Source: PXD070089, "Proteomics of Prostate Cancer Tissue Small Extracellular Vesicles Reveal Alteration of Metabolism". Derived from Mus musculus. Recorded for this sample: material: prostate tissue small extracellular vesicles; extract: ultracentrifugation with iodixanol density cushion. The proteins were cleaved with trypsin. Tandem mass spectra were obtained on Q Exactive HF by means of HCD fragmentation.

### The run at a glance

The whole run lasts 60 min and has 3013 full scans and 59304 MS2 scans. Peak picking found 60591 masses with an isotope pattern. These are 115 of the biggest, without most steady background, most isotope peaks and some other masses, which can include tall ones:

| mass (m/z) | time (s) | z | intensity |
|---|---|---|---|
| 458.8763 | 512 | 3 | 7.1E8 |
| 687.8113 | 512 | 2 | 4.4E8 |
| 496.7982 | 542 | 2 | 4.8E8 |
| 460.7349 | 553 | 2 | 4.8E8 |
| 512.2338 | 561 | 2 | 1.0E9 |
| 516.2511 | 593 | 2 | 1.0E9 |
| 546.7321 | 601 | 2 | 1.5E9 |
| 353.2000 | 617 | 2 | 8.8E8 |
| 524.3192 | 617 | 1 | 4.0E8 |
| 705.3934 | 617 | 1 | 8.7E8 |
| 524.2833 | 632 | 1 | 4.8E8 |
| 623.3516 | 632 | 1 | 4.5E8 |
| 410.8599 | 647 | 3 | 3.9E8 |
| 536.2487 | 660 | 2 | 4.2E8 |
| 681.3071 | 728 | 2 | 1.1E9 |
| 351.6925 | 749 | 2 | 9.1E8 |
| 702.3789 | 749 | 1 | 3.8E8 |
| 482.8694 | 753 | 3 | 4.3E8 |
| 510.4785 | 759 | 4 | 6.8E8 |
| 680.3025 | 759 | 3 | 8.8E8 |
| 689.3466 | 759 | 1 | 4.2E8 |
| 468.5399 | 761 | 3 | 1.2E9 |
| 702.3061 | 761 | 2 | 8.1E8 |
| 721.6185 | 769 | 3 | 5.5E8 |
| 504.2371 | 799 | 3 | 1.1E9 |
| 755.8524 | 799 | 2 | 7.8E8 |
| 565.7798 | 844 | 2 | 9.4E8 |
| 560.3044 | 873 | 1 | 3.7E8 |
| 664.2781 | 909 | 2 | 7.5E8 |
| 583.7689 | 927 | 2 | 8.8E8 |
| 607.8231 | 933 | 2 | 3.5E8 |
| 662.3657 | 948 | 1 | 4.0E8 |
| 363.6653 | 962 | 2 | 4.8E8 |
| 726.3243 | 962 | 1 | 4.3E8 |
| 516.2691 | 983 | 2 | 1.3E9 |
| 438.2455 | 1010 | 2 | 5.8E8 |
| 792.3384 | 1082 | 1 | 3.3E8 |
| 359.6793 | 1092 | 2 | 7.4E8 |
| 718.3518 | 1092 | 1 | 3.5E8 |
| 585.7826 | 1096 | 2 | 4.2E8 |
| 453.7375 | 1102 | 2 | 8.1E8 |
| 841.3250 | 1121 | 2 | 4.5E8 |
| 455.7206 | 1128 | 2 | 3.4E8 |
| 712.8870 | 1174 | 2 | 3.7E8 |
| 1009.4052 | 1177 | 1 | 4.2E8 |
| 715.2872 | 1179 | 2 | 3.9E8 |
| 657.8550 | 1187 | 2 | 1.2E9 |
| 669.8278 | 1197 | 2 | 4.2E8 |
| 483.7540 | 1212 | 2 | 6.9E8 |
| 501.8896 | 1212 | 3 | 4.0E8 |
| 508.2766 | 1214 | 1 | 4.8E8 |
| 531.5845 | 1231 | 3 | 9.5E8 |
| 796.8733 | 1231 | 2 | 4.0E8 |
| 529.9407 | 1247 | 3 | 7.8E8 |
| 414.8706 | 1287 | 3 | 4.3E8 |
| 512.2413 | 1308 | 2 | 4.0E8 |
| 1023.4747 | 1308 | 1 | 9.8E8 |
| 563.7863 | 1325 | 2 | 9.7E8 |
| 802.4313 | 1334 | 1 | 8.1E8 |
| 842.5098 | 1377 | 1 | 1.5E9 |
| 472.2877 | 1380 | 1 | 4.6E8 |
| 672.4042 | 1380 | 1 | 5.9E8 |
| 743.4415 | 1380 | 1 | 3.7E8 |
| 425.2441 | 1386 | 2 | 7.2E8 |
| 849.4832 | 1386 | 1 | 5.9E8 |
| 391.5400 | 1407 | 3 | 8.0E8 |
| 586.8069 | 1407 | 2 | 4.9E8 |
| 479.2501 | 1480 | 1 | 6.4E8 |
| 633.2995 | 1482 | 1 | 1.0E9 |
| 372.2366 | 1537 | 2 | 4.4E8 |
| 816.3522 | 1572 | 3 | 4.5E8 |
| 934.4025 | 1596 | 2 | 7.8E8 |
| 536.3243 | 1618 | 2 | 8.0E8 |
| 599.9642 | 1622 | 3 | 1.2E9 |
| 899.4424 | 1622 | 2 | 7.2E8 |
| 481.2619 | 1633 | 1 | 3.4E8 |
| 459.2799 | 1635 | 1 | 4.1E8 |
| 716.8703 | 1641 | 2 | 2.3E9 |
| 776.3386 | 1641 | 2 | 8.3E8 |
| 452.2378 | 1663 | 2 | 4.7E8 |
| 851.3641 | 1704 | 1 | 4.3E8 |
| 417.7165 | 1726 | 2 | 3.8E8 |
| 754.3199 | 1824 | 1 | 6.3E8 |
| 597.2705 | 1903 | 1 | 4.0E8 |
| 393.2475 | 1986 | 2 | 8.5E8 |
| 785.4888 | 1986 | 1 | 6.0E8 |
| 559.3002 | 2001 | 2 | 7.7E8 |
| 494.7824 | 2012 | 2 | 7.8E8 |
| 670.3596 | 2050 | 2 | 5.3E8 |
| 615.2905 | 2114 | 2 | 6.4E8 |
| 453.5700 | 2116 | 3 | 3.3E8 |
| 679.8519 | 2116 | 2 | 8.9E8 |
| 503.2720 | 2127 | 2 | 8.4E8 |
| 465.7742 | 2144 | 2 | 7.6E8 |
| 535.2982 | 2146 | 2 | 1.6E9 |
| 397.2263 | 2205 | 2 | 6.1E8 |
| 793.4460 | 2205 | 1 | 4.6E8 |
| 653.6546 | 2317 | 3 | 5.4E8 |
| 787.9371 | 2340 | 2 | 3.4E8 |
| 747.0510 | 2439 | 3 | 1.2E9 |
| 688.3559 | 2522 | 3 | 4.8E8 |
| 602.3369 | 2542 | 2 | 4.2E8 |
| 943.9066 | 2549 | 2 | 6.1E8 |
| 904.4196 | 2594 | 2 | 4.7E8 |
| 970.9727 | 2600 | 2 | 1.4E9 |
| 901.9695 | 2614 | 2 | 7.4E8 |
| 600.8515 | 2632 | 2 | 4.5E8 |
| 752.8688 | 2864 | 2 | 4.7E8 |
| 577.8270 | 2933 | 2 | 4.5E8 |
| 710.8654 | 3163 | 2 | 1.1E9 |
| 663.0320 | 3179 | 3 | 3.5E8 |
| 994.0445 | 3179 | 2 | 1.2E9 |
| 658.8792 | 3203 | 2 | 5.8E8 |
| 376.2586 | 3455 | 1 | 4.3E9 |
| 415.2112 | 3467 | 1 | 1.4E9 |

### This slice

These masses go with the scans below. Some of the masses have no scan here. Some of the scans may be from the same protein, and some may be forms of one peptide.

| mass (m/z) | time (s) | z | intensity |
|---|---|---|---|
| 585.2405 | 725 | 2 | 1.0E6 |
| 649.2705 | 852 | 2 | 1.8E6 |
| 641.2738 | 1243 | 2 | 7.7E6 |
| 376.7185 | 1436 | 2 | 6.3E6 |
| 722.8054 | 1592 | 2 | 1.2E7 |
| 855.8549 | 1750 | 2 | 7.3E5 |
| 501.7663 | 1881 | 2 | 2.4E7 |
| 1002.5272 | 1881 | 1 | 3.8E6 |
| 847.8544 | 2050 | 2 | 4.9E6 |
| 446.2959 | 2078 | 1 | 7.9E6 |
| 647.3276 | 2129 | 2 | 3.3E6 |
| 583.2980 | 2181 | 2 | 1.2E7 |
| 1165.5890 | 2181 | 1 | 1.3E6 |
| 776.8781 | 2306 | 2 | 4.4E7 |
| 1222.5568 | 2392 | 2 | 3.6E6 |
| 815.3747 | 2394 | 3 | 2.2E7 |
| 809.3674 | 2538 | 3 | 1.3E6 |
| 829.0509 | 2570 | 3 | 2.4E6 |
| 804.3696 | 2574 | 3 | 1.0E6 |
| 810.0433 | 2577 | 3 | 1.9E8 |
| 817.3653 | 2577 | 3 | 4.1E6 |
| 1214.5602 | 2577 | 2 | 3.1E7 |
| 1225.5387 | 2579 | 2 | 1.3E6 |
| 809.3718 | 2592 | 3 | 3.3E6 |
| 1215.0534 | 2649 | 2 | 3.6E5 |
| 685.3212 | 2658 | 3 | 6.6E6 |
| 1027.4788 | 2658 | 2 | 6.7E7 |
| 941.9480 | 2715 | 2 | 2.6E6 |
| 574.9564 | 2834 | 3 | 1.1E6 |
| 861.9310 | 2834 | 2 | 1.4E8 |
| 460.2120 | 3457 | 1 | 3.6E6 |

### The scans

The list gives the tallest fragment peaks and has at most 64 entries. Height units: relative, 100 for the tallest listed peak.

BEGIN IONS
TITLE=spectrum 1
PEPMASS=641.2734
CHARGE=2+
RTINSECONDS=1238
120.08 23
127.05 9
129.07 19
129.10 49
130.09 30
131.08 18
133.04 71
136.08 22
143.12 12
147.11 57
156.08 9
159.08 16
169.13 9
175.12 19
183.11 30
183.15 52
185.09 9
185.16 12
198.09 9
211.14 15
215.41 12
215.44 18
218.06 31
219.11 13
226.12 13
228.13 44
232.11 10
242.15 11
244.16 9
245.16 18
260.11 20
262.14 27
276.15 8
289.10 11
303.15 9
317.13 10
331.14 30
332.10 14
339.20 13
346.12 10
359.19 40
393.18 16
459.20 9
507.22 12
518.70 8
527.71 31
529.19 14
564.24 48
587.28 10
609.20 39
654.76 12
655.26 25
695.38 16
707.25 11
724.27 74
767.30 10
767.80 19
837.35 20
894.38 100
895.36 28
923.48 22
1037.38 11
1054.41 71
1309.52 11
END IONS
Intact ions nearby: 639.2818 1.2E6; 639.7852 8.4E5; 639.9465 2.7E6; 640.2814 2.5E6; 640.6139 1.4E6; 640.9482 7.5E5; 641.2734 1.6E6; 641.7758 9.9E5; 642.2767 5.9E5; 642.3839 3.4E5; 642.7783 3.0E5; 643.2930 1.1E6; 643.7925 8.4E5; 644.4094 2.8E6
Possible sequences:
1. GAVC(cam)GLC(cam)GNMDK (prob. 99%)
Source protein: Mucin-2 (Fcgbpl1, E9PVG8)
Fragment ions:
129.07 b2
129.10 y1-18
130.09 y1-17
133.04 imm. C(cam)
147.11 y1
228.13 b3
262.14 y2
317.13 internal VC(cam)G
331.14 internal AVC(cam)
332.10 internal C(cam)GN
393.18 y3
507.22 y4
518.70 y9-18^2
527.71 y9^2
564.24 y5
707.25 y6-17
724.27 y6
837.35 y7
894.38 y8
1037.38 y9-17
1054.41 y9

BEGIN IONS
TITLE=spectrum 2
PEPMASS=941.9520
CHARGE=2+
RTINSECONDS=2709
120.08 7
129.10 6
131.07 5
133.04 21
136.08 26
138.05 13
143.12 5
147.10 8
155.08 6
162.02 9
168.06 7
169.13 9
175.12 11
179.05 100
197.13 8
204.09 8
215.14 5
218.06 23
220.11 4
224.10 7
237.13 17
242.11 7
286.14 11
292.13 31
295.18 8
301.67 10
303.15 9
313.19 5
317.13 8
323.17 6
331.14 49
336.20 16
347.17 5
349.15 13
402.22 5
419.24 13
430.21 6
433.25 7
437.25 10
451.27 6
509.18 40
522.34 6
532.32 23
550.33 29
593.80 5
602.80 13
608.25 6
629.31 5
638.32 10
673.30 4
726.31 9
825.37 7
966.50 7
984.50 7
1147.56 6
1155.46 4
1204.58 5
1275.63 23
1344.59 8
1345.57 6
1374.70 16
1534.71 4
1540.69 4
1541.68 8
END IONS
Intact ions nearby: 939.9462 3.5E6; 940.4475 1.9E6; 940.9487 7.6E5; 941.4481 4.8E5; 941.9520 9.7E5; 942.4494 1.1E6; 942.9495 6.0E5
Possible sequences:
1. VHVTLPSSYYGAVC(cam)GLC(cam) (prob. 90%)
Source protein: Mucin-2 (Fcgbpl1, E9PVG8)
Fragment ions:
133.04 imm. C(cam)
136.08 imm. Y
179.05 y1
197.13 internal TL-18
215.14 internal TL
218.06 internal C(cam)G
237.13 b2
292.13 y2
317.13 internal VC(cam)G
331.14 y3-18
336.20 b3
349.15 y3
419.24 b4-18
430.21 internal VC(cam)GL
437.25 b4
451.27 internal HVTL
509.18 y4
522.34 a5
532.32 b5-18
550.33 b5
593.80 b11-18^2
602.80 b11^2
608.25 y5
629.31 b12-18^2
638.32 b12^2
966.50 b9-18
1204.58 b11
1275.63 b12
1374.70 b13

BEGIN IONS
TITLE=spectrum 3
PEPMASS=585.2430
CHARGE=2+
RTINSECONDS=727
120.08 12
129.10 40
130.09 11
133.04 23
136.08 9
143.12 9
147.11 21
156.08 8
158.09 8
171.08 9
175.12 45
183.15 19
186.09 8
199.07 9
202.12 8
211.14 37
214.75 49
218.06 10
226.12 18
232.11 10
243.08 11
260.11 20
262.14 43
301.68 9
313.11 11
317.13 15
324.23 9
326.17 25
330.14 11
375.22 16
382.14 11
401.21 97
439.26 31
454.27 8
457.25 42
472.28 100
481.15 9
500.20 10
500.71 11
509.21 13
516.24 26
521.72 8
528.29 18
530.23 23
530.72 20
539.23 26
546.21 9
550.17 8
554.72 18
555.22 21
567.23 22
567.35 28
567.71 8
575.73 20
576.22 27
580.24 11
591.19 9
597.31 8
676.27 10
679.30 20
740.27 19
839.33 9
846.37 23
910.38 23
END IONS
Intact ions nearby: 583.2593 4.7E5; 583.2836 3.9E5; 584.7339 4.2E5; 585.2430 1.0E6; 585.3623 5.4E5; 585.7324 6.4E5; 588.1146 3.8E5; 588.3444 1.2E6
Possible sequences:
1. VC(cam)GLC(cam)GNM(ox)DK (prob. 85%)
Source protein: Mucin-2 (Fcgbpl1, E9PVG8)
Fragment ions:
129.10 y1-18
130.09 y1-17
133.04 imm. C(cam)
147.11 y1
232.11 a2
260.11 b2
262.14 y2
317.13 b3
516.24 y5-64
580.24 y5
676.27 y6-64
740.27 y6
846.37 y8-64
910.38 y8

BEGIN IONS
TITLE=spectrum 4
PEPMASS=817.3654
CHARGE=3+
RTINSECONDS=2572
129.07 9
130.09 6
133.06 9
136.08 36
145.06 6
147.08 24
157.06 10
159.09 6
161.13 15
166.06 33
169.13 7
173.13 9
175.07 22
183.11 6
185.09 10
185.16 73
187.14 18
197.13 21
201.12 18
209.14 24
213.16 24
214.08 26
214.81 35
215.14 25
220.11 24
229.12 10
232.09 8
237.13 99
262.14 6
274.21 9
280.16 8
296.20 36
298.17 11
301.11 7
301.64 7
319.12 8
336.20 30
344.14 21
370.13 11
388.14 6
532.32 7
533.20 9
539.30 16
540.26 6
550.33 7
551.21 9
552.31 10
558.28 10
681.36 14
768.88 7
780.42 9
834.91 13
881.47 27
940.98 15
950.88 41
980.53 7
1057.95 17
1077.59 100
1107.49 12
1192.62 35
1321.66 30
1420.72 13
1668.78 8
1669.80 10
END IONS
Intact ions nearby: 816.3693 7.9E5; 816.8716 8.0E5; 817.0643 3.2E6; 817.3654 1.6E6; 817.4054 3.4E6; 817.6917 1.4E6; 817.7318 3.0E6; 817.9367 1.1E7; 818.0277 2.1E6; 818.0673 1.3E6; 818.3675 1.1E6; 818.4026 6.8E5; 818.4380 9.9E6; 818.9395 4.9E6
Possible sequences:
1. VHVTLPSSYYGAVC(cam)GLC(cam)GNMDK, carrying a sodium ion in place of a proton (+21.982 Da) at an undetermined site (prob. 30%)
Source protein: Mucin-2 (Fcgbpl1, E9PVG8), if the peptide is right
Fragment ions:
130.09 y1-17
136.08 imm. Y
209.14 a2
237.13 b2
280.16 internal LPS-18
298.17 internal LPS
336.20 b3
532.32 b5-18
550.33 b5
950.88 y17^2
1057.95 y19^2
1107.49 y20^2

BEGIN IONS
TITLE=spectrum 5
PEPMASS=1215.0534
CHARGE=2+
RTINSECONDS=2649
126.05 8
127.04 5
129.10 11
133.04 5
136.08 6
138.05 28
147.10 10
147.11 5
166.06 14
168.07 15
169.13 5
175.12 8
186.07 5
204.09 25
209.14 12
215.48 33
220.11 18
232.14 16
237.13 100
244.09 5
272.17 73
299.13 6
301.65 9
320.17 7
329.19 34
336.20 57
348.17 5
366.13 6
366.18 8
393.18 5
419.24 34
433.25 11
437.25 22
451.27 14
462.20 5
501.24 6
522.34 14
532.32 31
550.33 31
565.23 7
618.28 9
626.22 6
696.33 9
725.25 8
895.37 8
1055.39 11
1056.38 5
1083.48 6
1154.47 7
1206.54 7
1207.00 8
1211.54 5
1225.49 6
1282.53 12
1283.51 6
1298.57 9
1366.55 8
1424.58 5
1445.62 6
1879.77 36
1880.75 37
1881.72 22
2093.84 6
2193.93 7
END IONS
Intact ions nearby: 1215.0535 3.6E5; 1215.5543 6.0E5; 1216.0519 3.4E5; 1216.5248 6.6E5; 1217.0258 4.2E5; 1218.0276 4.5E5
Relative to scan 2, the neutral mass is about 546.20 Da heavier. Shared peaks include that scan's b2, b3, b4 and b5. Moved by the same mass: that scan's y1 to 725.25 (y6 here), y3 to 895.37 (y8 here), y4 to 1055.39 (y9 here), y5 to 1154.47 (y10 here).
Possible sequences:
1. VHVTLPSSYYGAVC(cam)GLC(cam)GN(deam)MDK (prob. 95%)
Source protein: Mucin-2 (Fcgbpl1, E9PVG8)
Fragment ions:
129.10 y1-18
133.04 imm. C(cam)
136.08 imm. Y
147.11 y1
209.14 a2
237.13 b2
336.20 b3
393.18 y3
419.24 b4-18
437.25 b4
451.27 internal HVTL
522.34 a5
532.32 b5-18
550.33 b5
565.23 y5
725.25 y6
895.37 y8
1055.39 y9
1154.47 y10
1206.54 parent-17^2
1225.49 y11
1282.53 y12
1879.77 y17

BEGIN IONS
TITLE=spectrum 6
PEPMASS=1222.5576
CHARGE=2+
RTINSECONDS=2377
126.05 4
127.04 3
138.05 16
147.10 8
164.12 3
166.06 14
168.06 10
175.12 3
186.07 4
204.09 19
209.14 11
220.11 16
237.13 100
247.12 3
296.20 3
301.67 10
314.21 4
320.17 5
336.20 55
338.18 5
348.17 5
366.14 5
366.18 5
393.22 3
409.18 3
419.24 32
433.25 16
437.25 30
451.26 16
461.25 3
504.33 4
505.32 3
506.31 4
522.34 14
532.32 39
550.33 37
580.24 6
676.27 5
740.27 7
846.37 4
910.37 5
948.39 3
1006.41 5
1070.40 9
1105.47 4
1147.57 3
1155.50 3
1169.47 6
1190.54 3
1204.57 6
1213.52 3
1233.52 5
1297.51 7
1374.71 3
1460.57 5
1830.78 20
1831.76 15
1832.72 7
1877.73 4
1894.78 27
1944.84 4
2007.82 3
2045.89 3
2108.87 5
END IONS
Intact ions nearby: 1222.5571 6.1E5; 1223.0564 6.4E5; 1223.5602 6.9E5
Compared with scan 3, the neutral mass is about 1274.63 Da heavier. Shared peaks include that scan's y5, y6 and y8.
Possible sequences:
1. VHVTLPSSYYGAVC(cam)GLC(cam)GNM(ox)DK (prob. 99%)
Source protein: Mucin-2 (Fcgbpl1, E9PVG8)
Fragment ions:
209.14 a2
237.13 b2
296.20 internal VTL-18
314.21 internal VTL
320.17 internal HVT-18
336.20 b3
338.18 internal HVT
409.18 y3
419.24 b4-18
437.25 b4
451.26 internal HVTL
522.34 a5
532.32 b5-18
550.33 b5
580.24 y5
676.27 y6-64
740.27 y6
846.37 y8-64
910.37 y8
1006.41 y9-64
1070.40 y9
1105.47 y10-64
1147.57 b10
1169.47 y10
1297.51 y12
1374.71 b13
1460.57 y13
1830.78 y17-64
1877.73 y17-17
1894.78 y17
2108.87 y19

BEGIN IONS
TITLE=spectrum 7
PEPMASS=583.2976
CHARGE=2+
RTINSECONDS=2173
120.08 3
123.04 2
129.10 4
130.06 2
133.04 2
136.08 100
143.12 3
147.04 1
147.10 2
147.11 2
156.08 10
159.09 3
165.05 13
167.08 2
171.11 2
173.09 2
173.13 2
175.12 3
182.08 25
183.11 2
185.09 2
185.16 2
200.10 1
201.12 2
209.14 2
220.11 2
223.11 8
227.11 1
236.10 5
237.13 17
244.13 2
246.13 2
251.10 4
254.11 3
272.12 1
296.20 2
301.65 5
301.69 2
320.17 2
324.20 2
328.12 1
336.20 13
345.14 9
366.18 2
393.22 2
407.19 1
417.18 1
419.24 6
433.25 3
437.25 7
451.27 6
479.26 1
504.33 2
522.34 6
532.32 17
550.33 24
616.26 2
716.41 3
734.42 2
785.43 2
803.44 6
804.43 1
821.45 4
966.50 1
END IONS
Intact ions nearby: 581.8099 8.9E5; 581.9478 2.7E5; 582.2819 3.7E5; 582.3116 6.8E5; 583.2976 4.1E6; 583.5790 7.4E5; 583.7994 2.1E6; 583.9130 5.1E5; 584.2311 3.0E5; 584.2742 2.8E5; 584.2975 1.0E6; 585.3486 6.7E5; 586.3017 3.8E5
Against scan 2, this peptide measures about 717.31 Da lighter. Recurring here: that scan's b2, b3, b4 and b5.
Possible sequences:
1. VHVTLPSSYY (prob. 99%)
Source protein: Mucin-2 (Fcgbpl1, E9PVG8)
Fragment ions:
136.08 imm. Y
167.08 internal PS-18
173.13 internal VT-28
182.08 y1
183.11 internal VT-18
185.09 internal PS
201.12 internal VT
209.14 a2
223.11 internal SY-28
237.13 b2
251.10 internal SY
254.11 internal PSS-18
272.12 internal PSS
324.20 b6^2
336.20 b3
345.14 y2
419.24 b4-18
437.25 b4
451.27 internal HVTL
522.34 a5
532.32 b5-18
550.33 b5
616.26 y5
716.41 b7-18
734.42 b7
803.44 b8-18
821.45 b8
966.50 b9-18

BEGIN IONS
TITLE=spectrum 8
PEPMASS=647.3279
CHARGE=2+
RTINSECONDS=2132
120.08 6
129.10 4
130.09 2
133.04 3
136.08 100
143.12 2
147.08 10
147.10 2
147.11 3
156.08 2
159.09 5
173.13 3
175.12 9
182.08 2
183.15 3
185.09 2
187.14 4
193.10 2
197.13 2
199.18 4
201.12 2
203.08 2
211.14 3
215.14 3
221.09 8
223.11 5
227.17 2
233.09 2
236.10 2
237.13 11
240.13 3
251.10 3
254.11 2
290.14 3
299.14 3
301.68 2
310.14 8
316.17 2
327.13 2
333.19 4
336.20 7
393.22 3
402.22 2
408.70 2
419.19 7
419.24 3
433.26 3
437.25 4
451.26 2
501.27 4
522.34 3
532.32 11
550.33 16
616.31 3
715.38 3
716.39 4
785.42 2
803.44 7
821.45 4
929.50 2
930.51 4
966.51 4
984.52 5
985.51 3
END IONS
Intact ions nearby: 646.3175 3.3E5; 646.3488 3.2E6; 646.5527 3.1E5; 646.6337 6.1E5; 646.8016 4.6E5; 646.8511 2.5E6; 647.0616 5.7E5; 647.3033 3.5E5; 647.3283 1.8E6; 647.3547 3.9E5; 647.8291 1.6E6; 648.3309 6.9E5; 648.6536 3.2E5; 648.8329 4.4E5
Relative to scan 7, this peptide measures about 128.06 Da heavier. Recurring here: scan 7's b2, b3, b4, b5 and b8. Shifted by that mass: that scan's y1 to 310.14 (y3 here).
Possible sequences:
1. VHVTLPSSYYGA (prob. 99%)
Source protein: Mucin-2 (Fcgbpl1, E9PVG8)
Fragment ions:
136.08 imm. Y
147.08 y2
173.13 internal VT-28
183.15 internal LP-28
185.09 internal PS
187.14 internal TL-28
193.10 internal YG-28
197.13 internal TL-18
201.12 internal VT
211.14 internal LP
215.14 internal TL
221.09 internal YG
223.11 internal SY-28
233.09 internal SY-18
237.13 b2
251.10 internal SY
299.14 internal YY-28
310.14 y3
327.13 internal YY
336.20 b3
402.22 b8-18^2
419.24 b4-18
437.25 b4
522.34 a5
532.32 b5-18
550.33 b5
803.44 b8-18
821.45 b8
966.51 b9-18
984.52 b9

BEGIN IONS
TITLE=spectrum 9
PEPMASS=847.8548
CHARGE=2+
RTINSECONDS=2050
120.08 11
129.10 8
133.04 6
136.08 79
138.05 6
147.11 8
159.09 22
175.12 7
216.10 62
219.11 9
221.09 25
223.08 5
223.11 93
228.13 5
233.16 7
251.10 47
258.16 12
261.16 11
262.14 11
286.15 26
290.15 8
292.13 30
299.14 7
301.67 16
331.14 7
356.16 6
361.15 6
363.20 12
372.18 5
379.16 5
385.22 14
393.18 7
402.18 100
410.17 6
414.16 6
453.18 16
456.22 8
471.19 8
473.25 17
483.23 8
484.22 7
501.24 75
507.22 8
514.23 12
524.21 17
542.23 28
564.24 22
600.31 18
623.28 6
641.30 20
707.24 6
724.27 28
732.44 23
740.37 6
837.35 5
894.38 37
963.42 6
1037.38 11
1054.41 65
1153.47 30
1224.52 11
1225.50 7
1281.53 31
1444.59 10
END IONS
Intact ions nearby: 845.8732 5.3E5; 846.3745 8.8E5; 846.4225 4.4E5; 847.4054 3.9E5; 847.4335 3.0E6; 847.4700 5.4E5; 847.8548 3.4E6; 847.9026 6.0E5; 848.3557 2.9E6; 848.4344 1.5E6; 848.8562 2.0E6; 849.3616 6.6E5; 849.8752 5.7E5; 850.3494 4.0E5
Compared with scan 1, this peptide measures about 413.16 Da heavier. The peaks in common include that scan's y2, y3, y4, y5, y6, y7, y8 and y9. Moved by the same mass: that scan's b2 to 542.23 (b5 here), b3 to 641.30 (b6 here).
Possible sequences:
1. SYYGAVC(cam)GLC(cam)GNMDK (prob. 99%)
Source protein: Mucin-2 (Fcgbpl1, E9PVG8)
Fragment ions:
129.10 y1-18
133.04 imm. C(cam)
136.08 imm. Y
147.11 y1
221.09 internal YG
223.11 a2
228.13 internal GAV
251.10 b2
262.14 y2
292.13 internal YGA
331.14 internal AVC(cam)
393.18 y3
410.17 y7-18^2
414.16 b3
453.18 b4-18
471.19 b4
507.22 y4
524.21 b5-18
542.23 b5
564.24 y5
623.28 b6-18
641.30 b6
707.24 y6-17
724.27 y6
837.35 y7
894.38 y8
1037.38 y9-17
1054.41 y9
1153.47 y10
1224.52 y11
1281.53 y12
1444.59 y13

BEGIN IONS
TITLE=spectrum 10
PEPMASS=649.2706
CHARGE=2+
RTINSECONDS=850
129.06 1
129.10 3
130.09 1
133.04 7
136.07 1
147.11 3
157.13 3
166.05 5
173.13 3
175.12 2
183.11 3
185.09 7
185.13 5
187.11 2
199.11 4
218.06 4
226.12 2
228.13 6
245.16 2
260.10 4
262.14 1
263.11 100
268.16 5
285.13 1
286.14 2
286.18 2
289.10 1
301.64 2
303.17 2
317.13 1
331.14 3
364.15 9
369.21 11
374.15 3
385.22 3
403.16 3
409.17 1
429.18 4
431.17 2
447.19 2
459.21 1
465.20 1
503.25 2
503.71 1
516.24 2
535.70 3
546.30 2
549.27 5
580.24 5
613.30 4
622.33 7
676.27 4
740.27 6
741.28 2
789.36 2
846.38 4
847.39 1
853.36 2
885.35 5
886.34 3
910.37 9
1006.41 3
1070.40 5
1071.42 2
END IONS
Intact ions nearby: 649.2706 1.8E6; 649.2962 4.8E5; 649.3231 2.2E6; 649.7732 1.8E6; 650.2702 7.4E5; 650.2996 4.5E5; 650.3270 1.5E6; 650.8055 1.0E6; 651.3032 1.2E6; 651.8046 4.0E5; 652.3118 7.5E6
Compared with scan 1, this peptide measures about 15.99 Da heavier. Shared peaks include scan 1's b2, b3, y1 and y2. Moved by the same mass: scan 1's y3 to 409.17, y5 to 580.24, y6 to 740.27, y8 to 910.37, y9 to 1070.40.
Possible sequences:
1. GAVC(cam)GLC(cam)GNM(ox)DK (prob. 90%)
Source protein: Mucin-2 (Fcgbpl1, E9PVG8)
Fragment ions:
129.06 b2
129.10 y1-18
130.09 y1-17
133.04 imm. C(cam)
147.11 y1
228.13 b3
262.14 y2
409.17 y3
503.71 y9-64^2
516.24 y5-64
535.70 y9^2
580.24 y5
676.27 y6-64
740.27 y6
846.38 y8-64
910.37 y8
1006.41 y9-64
1070.40 y9

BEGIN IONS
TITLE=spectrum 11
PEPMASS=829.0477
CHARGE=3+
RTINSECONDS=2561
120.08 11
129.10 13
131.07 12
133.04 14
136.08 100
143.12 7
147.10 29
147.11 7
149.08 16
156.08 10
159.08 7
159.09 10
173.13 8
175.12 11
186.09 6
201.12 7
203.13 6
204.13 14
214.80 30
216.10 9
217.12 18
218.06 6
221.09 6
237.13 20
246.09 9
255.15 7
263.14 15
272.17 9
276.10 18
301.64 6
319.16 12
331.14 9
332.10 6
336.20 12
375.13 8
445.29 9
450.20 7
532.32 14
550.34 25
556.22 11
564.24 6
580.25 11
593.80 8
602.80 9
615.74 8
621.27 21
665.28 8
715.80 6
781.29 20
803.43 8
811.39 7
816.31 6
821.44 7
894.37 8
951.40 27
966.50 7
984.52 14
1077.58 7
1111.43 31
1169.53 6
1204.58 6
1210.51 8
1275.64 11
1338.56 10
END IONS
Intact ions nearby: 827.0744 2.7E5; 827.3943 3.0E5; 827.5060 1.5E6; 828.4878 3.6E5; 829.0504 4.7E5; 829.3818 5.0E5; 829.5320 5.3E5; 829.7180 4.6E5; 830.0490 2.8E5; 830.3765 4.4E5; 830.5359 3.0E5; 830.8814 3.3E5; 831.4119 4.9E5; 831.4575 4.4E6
Against scan 6, this peptide measures about 41.02 Da heavier. Recurring here: scan 6's b2, b3 and b5. Moved by the same mass: that scan's y3 to 450.20, y5 to 621.27, y6 to 781.29, y8 to 951.40, y9 to 1111.43.
Possible sequences:
1. VHVTLPSSYYGAVC(cam)GLC(cam)GNMD(cam)K (prob. 70%)
Source protein: Mucin-2 (Fcgbpl1, E9PVG8), if the peptide is right
Fragment ions:
129.10 y1-18
133.04 imm. C(cam)
136.08 imm. Y
147.11 y1
173.13 internal VT-28
201.12 internal VT
218.06 internal C(cam)G
221.09 internal YG
237.13 b2
246.09 internal NM
319.16 y2
331.14 internal AVC(cam)
332.10 internal C(cam)GN
336.20 b3
450.20 y3
532.32 b5-18
550.34 b5
556.22 y9^2
564.24 y4
593.80 b11-18^2
602.80 b11^2
621.27 y5
781.29 y6
803.43 b8-18
821.44 b8
894.37 y7
951.40 y8
966.50 b9-18
984.52 b9
1111.43 y9
1204.58 b11
1210.51 y10
1275.64 b12
1338.56 y12

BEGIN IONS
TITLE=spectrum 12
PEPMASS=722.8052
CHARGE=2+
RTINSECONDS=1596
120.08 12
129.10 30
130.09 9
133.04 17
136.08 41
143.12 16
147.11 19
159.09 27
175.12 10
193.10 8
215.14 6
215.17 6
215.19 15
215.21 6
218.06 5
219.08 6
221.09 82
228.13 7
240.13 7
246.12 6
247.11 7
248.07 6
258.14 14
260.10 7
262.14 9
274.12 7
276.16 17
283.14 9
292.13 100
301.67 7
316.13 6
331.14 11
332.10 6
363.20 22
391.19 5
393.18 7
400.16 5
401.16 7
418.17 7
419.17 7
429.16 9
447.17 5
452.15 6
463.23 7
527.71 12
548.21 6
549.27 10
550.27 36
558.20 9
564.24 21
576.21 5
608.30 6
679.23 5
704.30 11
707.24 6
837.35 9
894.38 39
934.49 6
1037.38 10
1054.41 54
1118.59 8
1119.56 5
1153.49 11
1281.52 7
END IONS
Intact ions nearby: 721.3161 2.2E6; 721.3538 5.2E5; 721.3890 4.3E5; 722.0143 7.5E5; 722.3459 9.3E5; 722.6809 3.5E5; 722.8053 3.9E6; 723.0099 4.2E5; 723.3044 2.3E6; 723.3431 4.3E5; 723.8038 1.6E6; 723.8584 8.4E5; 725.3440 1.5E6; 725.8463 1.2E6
Against scan 1, this peptide measures about 163.06 Da heavier. Shared peaks include that scan's y1, y2, y3, y5, y7, y8, y9 and y9^2. Shifted by that mass: that scan's b2 to 292.13 (b3 here), b3 to 391.19 (b4 here).
Possible sequences:
1. YGAVC(cam)GLC(cam)GNMDK (prob. 99%)
Source protein: Mucin-2 (Fcgbpl1, E9PVG8)
Fragment ions:
129.10 y1-18
130.09 y1-17
133.04 imm. C(cam)
136.08 imm. Y
147.11 y1
193.10 a2
218.06 internal C(cam)G
221.09 b2
228.13 internal GAV
260.10 internal VC(cam)
262.14 y2
274.12 b3-18
292.13 b3
331.14 internal AVC(cam)
332.10 internal C(cam)GN
363.20 a4
391.19 b4
393.18 y3
527.71 y9^2
564.24 y5
707.24 y6-17
837.35 y7
894.38 y8
1037.38 y9-17
1054.41 y9
1153.49 y10
1281.52 y12

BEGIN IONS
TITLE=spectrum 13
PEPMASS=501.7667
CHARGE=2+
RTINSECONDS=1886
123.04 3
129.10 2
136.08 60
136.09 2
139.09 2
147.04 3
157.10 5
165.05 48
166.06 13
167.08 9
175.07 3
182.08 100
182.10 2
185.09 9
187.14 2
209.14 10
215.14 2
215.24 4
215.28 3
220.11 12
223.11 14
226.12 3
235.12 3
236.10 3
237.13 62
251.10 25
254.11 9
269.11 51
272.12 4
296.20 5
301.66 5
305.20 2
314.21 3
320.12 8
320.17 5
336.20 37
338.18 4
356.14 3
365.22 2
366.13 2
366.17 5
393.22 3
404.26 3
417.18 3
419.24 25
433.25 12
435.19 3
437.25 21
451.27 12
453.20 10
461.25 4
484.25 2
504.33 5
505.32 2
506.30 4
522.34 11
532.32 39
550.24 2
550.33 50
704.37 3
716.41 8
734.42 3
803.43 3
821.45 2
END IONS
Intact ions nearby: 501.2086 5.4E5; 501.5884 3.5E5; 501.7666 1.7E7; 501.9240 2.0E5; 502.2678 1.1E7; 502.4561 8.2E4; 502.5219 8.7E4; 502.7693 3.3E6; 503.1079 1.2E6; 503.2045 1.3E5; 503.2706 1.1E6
Relative to scan 7, the neutral mass is about 163.06 Da lighter. The peaks in common include that scan's b2, b3, b4, b5, b7, b8 and y1. Moved by the same mass: scan 7's y5 to 453.20 (y4 here).
Possible sequences:
1. VHVTLPSSY (prob. 99%)
Source protein: Mucin-2 (Fcgbpl1, E9PVG8)
Fragment ions:
136.08 imm. Y
157.10 internal PS-28
167.08 internal PS-18
175.07 internal SS
182.08 y1
185.09 internal PS
187.14 internal TL-28
209.14 a2
215.14 internal TL
237.13 b2
251.10 y2-18
254.11 internal PSS-18
269.11 y2
272.12 internal PSS
296.20 internal VTL-18
314.21 internal VTL
320.17 internal HVT-18
336.20 b3
338.18 internal HVT
356.14 y3
419.24 b4-18
435.19 y4-18
437.25 b4
451.27 internal HVTL
453.20 y4
522.34 a5
532.32 b5-18
550.33 b5
716.41 b7-18
734.42 b7
821.45 b8

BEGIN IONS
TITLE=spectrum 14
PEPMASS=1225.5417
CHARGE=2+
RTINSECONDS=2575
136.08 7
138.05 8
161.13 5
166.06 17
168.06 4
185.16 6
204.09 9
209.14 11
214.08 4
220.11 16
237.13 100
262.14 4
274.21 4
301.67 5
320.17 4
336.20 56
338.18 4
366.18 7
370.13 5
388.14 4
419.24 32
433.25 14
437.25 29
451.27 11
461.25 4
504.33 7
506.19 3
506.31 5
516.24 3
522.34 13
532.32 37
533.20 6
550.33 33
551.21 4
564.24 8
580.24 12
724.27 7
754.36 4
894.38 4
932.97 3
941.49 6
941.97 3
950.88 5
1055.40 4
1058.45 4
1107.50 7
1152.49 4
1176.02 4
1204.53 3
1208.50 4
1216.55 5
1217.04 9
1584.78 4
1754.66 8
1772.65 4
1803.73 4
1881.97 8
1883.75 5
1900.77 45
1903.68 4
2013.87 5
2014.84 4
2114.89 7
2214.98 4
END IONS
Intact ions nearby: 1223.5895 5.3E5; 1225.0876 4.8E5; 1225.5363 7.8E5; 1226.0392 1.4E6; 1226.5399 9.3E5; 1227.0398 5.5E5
Possible sequences: no reliable match

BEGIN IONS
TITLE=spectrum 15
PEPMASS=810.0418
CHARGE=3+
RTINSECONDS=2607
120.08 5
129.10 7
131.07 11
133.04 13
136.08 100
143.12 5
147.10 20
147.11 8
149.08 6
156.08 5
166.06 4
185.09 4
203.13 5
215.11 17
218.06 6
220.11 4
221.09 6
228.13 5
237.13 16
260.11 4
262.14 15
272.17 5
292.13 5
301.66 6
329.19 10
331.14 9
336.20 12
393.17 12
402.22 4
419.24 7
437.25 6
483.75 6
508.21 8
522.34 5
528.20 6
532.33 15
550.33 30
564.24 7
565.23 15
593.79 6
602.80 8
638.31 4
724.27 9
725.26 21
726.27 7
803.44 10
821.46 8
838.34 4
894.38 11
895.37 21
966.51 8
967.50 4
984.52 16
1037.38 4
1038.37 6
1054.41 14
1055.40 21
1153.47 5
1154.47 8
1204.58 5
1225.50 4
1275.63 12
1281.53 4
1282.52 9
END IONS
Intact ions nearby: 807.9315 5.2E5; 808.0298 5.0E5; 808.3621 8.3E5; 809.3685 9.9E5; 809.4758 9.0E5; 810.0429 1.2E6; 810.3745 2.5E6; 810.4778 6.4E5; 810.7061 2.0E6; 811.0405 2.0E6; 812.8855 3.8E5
Relative to scan 5, the neutral mass is about 0.99 Da lighter. Recurring here: that scan's b2, b3, b4, b5, y1 and y3. Shifted by that mass: scan 5's y5 to 564.24, y6 to 724.27, y8 to 894.38, y9 to 1054.41, y10 to 1153.47.
Possible sequences:
1. VHVTLPSSYYGAVC(cam)GLC(cam)GNMDK (prob. 99%)
Source protein: Mucin-2 (Fcgbpl1, E9PVG8)
Fragment ions:
129.10 y1-18
133.04 imm. C(cam)
136.08 imm. Y
147.11 y1
185.09 internal PS
218.06 internal C(cam)G
221.09 internal YG
228.13 internal GAV
237.13 b2
260.11 internal VC(cam)
262.14 y2
292.13 internal YGA
331.14 internal AVC(cam)
336.20 b3
393.17 y3
402.22 b8-18^2
419.24 b4-18
437.25 b4
483.75 b9-18^2
522.34 a5
532.33 b5-18
550.33 b5
564.24 y5
593.79 b11-18^2
602.80 b11^2
638.31 b12^2
724.27 y6
803.44 b8-18
821.46 b8
894.38 y8
966.51 b9-18
984.52 b9
1037.38 y9-17
1054.41 y9
1153.47 y10
1204.58 b11
1275.63 b12
1281.53 y12

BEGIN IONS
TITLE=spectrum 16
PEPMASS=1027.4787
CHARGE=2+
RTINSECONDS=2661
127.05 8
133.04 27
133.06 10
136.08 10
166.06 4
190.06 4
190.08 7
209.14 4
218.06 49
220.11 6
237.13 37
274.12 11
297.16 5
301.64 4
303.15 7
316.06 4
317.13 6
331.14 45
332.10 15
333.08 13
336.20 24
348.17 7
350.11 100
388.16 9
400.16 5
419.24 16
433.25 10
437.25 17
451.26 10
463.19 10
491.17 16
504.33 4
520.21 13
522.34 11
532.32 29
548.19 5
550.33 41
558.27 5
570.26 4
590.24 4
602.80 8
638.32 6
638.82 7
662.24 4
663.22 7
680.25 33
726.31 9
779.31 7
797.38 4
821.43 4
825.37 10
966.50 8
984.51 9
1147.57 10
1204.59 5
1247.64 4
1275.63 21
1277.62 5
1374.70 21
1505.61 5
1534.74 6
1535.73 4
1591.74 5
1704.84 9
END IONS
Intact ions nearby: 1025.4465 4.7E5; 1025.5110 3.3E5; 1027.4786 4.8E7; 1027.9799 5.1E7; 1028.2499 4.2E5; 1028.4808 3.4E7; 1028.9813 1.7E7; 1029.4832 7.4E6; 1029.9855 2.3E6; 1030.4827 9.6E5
Against scan 2, this peptide measures about 171.05 Da heavier. Shared peaks include scan 2's b3, b4, b5, b11, b11^2, b12, b12^2 and b13. Moved by the same mass: that scan's y3 to 520.21 (y5 here), y4 to 680.25 (y6 here), y5 to 779.31 (y7 here).
Possible sequences:
1. VHVTLPSSYYGAVC(cam)GLC(cam)GN (prob. 99%)
Source protein: Mucin-2 (Fcgbpl1, E9PVG8)
Fragment ions:
133.04 imm. C(cam)
133.06 y1
136.08 imm. Y
190.06 internal C(cam)G-28
190.08 y2
209.14 a2
218.06 internal C(cam)G
237.13 b2
274.12 internal LC(cam)
317.13 internal VC(cam)G
331.14 internal AVC(cam)
332.10 y3-18
333.08 y3-17
336.20 b3
350.11 y3
388.16 internal GAVC(cam)
419.24 b4-18
437.25 b4
451.26 internal HVTL
491.17 internal C(cam)GLC(cam)
520.21 y5
522.34 a5
532.32 b5-18
550.33 b5
602.80 b11^2
638.32 b12^2
638.82 b12^2+i
663.22 y6-17
680.25 y6
779.31 y7
966.50 b9-18
984.51 b9
1147.57 b10
1204.59 b11
1247.64 a12
1275.63 b12
1374.70 b13
1534.74 b14
1591.74 b15
1704.84 b16

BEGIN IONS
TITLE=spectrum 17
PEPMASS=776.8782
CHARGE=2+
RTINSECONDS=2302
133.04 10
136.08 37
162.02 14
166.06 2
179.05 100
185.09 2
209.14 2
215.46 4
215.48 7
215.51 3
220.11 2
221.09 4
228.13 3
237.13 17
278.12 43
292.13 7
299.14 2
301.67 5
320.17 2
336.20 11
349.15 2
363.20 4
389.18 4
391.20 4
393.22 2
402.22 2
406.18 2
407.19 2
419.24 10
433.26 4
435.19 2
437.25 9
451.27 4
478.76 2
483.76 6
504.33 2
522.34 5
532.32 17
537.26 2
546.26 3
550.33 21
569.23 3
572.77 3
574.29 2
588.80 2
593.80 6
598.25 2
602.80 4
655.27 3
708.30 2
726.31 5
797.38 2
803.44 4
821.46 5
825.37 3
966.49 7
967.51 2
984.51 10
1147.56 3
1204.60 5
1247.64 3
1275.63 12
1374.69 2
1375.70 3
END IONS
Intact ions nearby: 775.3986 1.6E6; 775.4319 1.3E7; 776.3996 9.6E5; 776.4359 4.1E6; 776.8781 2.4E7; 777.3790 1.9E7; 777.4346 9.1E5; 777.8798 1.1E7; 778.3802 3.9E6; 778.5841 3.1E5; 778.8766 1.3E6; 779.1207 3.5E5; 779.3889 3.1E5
Relative to scan 8, the neutral mass is about 259.10 Da heavier. Recurring here: scan 8's b2, b3, b4, b5 and b9. Moved by the same mass: scan 8's y2 to 406.18 (y4 here), y3 to 569.23 (y5 here).
Possible sequences:
1. VHVTLPSSYYGAVC(cam) (prob. 99%)
Source protein: Mucin-2 (Fcgbpl1, E9PVG8)
Fragment ions:
133.04 imm. C(cam)
136.08 imm. Y
179.05 y1
185.09 internal PS
209.14 a2
221.09 internal YG
228.13 internal GAV
237.13 b2
278.12 y2
292.13 internal YGA
336.20 b3
349.15 y3
391.20 internal YGAV
402.22 b8-18^2
406.18 y4
419.24 b4-18
435.19 internal PSSY
437.25 b4
483.76 b9-18^2
522.34 a5
532.32 b5-18
550.33 b5
569.23 y5
574.29 b10^2
593.80 b11-18^2
598.25 internal PSSYY
602.80 b11^2
655.27 internal PSSYYG
803.44 b8-18
966.49 b9-18
984.51 b9
1204.60 b11
1247.64 a12
1275.63 b12
1374.69 b13
1375.70 b13+i

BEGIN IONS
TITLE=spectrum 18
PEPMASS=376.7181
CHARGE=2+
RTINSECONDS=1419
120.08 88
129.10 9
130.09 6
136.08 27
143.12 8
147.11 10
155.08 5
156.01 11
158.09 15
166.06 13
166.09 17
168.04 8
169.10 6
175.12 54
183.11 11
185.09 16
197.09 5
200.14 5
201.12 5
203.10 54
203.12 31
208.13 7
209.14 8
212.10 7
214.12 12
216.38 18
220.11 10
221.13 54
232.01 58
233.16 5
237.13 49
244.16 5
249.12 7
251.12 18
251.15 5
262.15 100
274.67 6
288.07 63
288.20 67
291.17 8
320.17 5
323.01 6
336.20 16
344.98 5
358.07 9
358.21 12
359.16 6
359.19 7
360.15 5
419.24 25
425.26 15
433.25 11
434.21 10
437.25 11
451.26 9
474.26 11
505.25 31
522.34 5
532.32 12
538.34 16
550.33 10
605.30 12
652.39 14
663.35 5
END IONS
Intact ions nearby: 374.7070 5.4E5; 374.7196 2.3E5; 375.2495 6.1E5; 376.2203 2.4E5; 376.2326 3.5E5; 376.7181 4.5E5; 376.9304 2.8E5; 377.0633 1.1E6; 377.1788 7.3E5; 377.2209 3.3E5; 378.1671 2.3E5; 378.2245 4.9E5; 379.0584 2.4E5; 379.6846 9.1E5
Against scan 13, the neutral mass is about 250.10 Da lighter. Shared peaks include that scan's b2, b3, b4 and b5. Shifted by that mass: that scan's y4 to 203.10 (y2 here).
Possible sequences:
1. VHVTLPS (prob. 95%)
Source protein: Mucin-2 (Fcgbpl1, E9PVG8)
Fragment ions:
185.09 y2-18
203.10 y2
209.14 a2
237.13 b2
336.20 b3
419.24 b4-18
437.25 b4
522.34 a5
532.32 b5-18
550.33 b5

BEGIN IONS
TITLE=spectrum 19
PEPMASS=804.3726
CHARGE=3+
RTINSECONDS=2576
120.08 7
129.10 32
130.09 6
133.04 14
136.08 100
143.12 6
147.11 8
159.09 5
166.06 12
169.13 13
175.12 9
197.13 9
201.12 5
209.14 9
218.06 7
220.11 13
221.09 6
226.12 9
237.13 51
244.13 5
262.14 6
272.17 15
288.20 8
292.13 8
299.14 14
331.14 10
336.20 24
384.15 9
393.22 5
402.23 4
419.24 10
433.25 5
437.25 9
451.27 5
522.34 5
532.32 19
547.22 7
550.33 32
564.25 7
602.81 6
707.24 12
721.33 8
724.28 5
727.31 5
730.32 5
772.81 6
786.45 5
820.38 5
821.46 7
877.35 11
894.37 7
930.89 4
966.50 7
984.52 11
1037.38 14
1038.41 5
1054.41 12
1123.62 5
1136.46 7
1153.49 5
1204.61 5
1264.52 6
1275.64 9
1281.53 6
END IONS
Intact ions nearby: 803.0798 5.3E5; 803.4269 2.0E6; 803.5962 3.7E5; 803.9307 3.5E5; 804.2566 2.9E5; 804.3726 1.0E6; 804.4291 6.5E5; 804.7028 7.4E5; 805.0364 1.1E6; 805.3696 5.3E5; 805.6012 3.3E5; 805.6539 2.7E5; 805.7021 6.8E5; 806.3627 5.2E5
Possible sequences: no confident match

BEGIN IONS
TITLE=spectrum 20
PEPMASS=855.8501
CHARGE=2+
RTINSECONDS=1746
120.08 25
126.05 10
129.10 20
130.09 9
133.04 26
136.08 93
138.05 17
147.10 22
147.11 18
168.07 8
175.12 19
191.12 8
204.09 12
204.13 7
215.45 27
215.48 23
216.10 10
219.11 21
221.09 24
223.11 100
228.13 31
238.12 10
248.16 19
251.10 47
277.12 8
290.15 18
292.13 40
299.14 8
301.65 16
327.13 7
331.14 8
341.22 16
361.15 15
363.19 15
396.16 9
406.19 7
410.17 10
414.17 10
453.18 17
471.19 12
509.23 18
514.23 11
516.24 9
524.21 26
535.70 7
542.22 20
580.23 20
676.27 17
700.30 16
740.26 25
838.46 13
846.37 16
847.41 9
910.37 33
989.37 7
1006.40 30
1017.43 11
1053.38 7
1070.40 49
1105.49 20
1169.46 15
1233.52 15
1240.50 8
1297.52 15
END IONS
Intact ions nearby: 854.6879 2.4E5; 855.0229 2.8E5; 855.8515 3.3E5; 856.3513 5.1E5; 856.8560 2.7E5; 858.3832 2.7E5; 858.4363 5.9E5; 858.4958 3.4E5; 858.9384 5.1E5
Against scan 9, this peptide measures about 15.99 Da heavier. Shared peaks include scan 9's b2, b3, b4, b5 and y1. Shifted by that mass: scan 9's y5 to 580.23, y6 to 740.26, y8 to 910.37, y9 to 1070.40, y10 to 1169.46.
Possible sequences:
1. SYYGAVC(cam)GLC(cam)GNM(ox)DK (prob. 99%)
Source protein: Mucin-2 (Fcgbpl1, E9PVG8)
Fragment ions:
129.10 y1-18
130.09 y1-17
133.04 imm. C(cam)
136.08 imm. Y
147.11 y1
221.09 internal YG
223.11 a2
228.13 internal GAV
251.10 b2
292.13 internal YGA
331.14 internal AVC(cam)
396.16 b3-18
414.17 b3
453.18 b4-18
471.19 b4
514.23 a5
516.24 y5-64
524.21 b5-18
535.70 y9^2
542.22 b5
580.23 y5
676.27 y6-64
740.26 y6
846.37 y8-64
910.37 y8
1006.40 y9-64
1053.38 y9-17
1070.40 y9
1169.46 y10
1240.50 y11
1297.52 y12

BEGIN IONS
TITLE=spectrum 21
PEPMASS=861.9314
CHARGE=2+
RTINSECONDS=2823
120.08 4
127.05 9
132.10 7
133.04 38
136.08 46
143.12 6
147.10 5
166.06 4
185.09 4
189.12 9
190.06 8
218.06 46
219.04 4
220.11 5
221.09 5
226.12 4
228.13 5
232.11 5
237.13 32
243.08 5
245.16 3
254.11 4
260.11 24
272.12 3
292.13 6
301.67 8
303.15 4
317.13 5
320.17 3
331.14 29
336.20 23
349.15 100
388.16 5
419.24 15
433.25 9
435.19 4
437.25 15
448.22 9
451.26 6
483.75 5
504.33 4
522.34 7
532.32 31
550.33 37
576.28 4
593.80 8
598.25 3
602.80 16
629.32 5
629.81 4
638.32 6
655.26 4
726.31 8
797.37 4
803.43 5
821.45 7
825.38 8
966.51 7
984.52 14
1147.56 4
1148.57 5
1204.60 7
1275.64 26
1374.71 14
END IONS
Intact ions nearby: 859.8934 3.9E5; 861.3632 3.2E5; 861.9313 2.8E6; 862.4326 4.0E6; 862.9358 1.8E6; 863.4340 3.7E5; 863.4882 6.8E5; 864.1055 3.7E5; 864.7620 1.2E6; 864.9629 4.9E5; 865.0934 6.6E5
Relative to scan 2, this peptide measures about 160.04 Da lighter. Shared peaks include that scan's b3, b4, b5, b11, b11^2, b12, b12^2 and b13. Shifted by that mass: scan 2's y5 to 448.22 (y4 here).
Possible sequences:
1. VHVTLPSSYYGAVC(cam)GL (prob. 99%)
Source protein: Mucin-2 (Fcgbpl1, E9PVG8)
Fragment ions:
132.10 y1
133.04 imm. C(cam)
136.08 imm. Y
185.09 internal PS
189.12 y2
190.06 internal C(cam)G-28
218.06 internal C(cam)G
221.09 internal YG
228.13 internal GAV
232.11 internal VC(cam)-28
237.13 b2
254.11 internal PSS-18
260.11 internal VC(cam)
272.12 internal PSS
292.13 internal YGA
317.13 internal VC(cam)G
331.14 y3-18
336.20 b3
349.15 y3
388.16 internal GAVC(cam)
419.24 b4-18
435.19 internal PSSY
437.25 b4
448.22 y4
451.26 internal HVTL
483.75 b9-18^2
522.34 a5
532.32 b5-18
550.33 b5
576.28 y6
593.80 b11-18^2
598.25 internal PSSYY
602.80 b11^2
629.32 b12-18^2
638.32 b12^2
803.43 b8-18
821.45 b8
966.51 b9-18
984.52 b9
1147.56 b10
1148.57 b10+i
1204.60 b11
1275.64 b12
1374.71 b13

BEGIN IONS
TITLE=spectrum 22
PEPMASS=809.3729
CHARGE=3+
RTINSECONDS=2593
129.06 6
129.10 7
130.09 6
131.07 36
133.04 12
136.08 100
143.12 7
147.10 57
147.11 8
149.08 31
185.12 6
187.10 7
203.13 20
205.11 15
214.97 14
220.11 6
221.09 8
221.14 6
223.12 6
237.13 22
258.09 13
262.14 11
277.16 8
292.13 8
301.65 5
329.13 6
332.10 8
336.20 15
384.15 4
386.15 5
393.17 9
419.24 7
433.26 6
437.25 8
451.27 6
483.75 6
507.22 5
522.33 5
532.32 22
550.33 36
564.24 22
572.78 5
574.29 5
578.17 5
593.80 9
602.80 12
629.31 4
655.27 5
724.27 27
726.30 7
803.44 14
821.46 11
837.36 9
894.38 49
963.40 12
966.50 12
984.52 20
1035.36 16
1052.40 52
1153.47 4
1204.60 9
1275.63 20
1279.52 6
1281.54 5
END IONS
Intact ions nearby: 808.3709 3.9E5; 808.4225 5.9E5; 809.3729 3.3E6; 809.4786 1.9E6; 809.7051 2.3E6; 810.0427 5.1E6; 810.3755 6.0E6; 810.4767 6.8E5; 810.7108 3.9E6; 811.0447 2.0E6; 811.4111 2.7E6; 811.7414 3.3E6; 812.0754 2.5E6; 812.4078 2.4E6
Relative to scan 6, this peptide measures about 18.00 Da lighter. Shared peaks include that scan's b2, b3, b4 and b5. Moved by the same mass: that scan's y9 to 1052.40, y12 to 1279.52.
Possible sequences:
1. VHVTLPSSYYGAVC(cam)GLC(cam)GNM(ox)D(-h2o)K (prob. 50%)
Source protein: Mucin-2 (Fcgbpl1, E9PVG8), if the peptide is right
Fragment ions:
129.10 y1-18
130.09 y1-17
133.04 imm. C(cam)
136.08 imm. Y
147.11 y1
221.09 internal YG
237.13 b2
292.13 internal YGA
332.10 internal C(cam)GN
336.20 b3
384.15 internal YYG
419.24 b4-18
437.25 b4
451.27 internal HVTL
483.75 b9-18^2
532.32 b5-18
550.33 b5
574.29 b10^2
593.80 b11-18^2
602.80 b11^2
629.31 b12-18^2
655.27 internal PSSYYG
803.44 b8-18
821.46 b8
966.50 b9-18
984.52 b9
1035.36 y9-17
1052.40 y9
1204.60 b11
1275.63 b12
1279.52 y12

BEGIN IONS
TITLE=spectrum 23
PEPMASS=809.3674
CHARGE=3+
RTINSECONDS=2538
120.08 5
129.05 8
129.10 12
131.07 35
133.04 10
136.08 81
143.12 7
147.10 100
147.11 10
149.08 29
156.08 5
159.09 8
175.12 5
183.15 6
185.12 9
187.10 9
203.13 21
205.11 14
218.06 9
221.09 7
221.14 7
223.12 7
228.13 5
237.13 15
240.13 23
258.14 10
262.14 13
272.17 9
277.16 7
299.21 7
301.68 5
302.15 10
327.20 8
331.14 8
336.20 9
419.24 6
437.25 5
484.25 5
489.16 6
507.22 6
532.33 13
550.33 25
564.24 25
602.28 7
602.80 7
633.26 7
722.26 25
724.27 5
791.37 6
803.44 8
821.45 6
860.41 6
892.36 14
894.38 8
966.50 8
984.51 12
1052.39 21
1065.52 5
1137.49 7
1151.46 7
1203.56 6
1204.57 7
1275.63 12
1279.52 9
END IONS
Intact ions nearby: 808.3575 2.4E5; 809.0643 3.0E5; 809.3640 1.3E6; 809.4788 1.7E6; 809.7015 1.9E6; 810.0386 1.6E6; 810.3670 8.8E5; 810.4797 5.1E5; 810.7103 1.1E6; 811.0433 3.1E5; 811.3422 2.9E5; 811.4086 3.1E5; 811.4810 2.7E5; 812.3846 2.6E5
Relative to scan 6, the neutral mass is about 18.02 Da lighter. Recurring here: scan 6's b2, b3, b4 and b5. Moved by the same mass: that scan's y6 to 722.26, y8 to 892.36, y9 to 1052.39, y10 to 1151.46.
Possible sequences:
1. VHVTLPSSYYGAVC(cam)GLC(cam)GNM(ox)D(-h2o)K (prob. 60%)
Source protein: Mucin-2 (Fcgbpl1, E9PVG8), if the peptide is right
Fragment ions:
129.10 y1-18
133.04 imm. C(cam)
136.08 imm. Y
147.11 y1
228.13 internal GAV
237.13 b2
331.14 internal AVC(cam)
336.20 b3
419.24 b4-18
437.25 b4
532.33 b5-18
550.33 b5
602.80 b11^2
722.26 y6
803.44 b8-18
821.45 b8
892.36 y8
966.50 b9-18
984.51 b9
1052.39 y9
1151.46 y10
1275.63 b12
1279.52 y12

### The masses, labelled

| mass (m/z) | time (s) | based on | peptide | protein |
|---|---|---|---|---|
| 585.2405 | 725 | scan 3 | VC(cam)GLC(cam)GNM(ox)DK | Fcgbpl1 |
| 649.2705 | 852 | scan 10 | GAVC(cam)GLC(cam)GNM(ox)DK | Fcgbpl1 |
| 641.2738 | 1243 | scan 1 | GAVC(cam)GLC(cam)GNMDK | Fcgbpl1 |
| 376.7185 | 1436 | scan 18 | VHVTLPS | Fcgbpl1 |
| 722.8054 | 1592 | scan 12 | YGAVC(cam)GLC(cam)GNMDK | Fcgbpl1 |
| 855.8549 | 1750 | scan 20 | SYYGAVC(cam)GLC(cam)GNM(ox)DK | Fcgbpl1 |
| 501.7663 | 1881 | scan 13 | VHVTLPSSY | Fcgbpl1 |
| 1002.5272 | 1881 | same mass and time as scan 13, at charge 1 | VHVTLPSSY | Fcgbpl1 |
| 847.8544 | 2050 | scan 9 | SYYGAVC(cam)GLC(cam)GNMDK | Fcgbpl1 |
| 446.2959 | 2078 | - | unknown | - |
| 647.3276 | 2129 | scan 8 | VHVTLPSSYYGA | Fcgbpl1 |
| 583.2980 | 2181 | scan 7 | VHVTLPSSYY | Fcgbpl1 |
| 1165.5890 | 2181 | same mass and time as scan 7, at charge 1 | VHVTLPSSYY | Fcgbpl1 |
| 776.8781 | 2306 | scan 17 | VHVTLPSSYYGAVC(cam) | Fcgbpl1 |
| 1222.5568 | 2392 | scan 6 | VHVTLPSSYYGAVC(cam)GLC(cam)GNM(ox)DK | Fcgbpl1 |
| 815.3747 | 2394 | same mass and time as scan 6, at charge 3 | VHVTLPSSYYGAVC(cam)GLC(cam)GNM(ox)DK | Fcgbpl1 |
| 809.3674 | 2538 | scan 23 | VHVTLPSSYYGAVC(cam)GLC(cam)GNM(ox)D(-h2o)K (uncertain) | Fcgbpl1, if the peptide is right |
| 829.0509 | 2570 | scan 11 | VHVTLPSSYYGAVC(cam)GLC(cam)GNMD(cam)K (uncertain) | Fcgbpl1, if the peptide is right |
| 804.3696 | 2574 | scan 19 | unknown | - |
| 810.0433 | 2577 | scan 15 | VHVTLPSSYYGAVC(cam)GLC(cam)GNMDK | Fcgbpl1 |
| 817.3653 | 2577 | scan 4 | VHVTLPSSYYGAVC(cam)GLC(cam)GNMDK + a sodium ion in place of a proton (+21.982 Da) (site open) (only a guess) | Fcgbpl1, if the peptide is right |
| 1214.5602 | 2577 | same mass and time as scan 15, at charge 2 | VHVTLPSSYYGAVC(cam)GLC(cam)GNMDK | Fcgbpl1 |
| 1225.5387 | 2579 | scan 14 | unknown | - |
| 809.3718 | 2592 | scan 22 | VHVTLPSSYYGAVC(cam)GLC(cam)GNM(ox)D(-h2o)K (uncertain) | Fcgbpl1, if the peptide is right |
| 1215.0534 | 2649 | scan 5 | VHVTLPSSYYGAVC(cam)GLC(cam)GN(deam)MDK | Fcgbpl1 |
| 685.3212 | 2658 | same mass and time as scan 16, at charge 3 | VHVTLPSSYYGAVC(cam)GLC(cam)GN | Fcgbpl1 |
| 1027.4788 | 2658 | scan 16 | VHVTLPSSYYGAVC(cam)GLC(cam)GN | Fcgbpl1 |
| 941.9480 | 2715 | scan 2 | VHVTLPSSYYGAVC(cam)GLC(cam) | Fcgbpl1 |
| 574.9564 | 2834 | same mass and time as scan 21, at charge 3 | VHVTLPSSYYGAVC(cam)GL | Fcgbpl1 |
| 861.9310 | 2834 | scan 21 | VHVTLPSSYYGAVC(cam)GL | Fcgbpl1 |
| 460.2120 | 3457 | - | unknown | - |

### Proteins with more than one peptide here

- Scans 1, 2, 3, 5, 6, 7, 8, 9, 10, 12, 13, 15, 16, 17, 18, 20 and 21: 13 peptides of Mucin-2 (Fcgbpl1, E9PVG8). These scans cover residues 1378-1399 of its 2581 residues. Scans 4, 11, 22 and 23 may belong here too.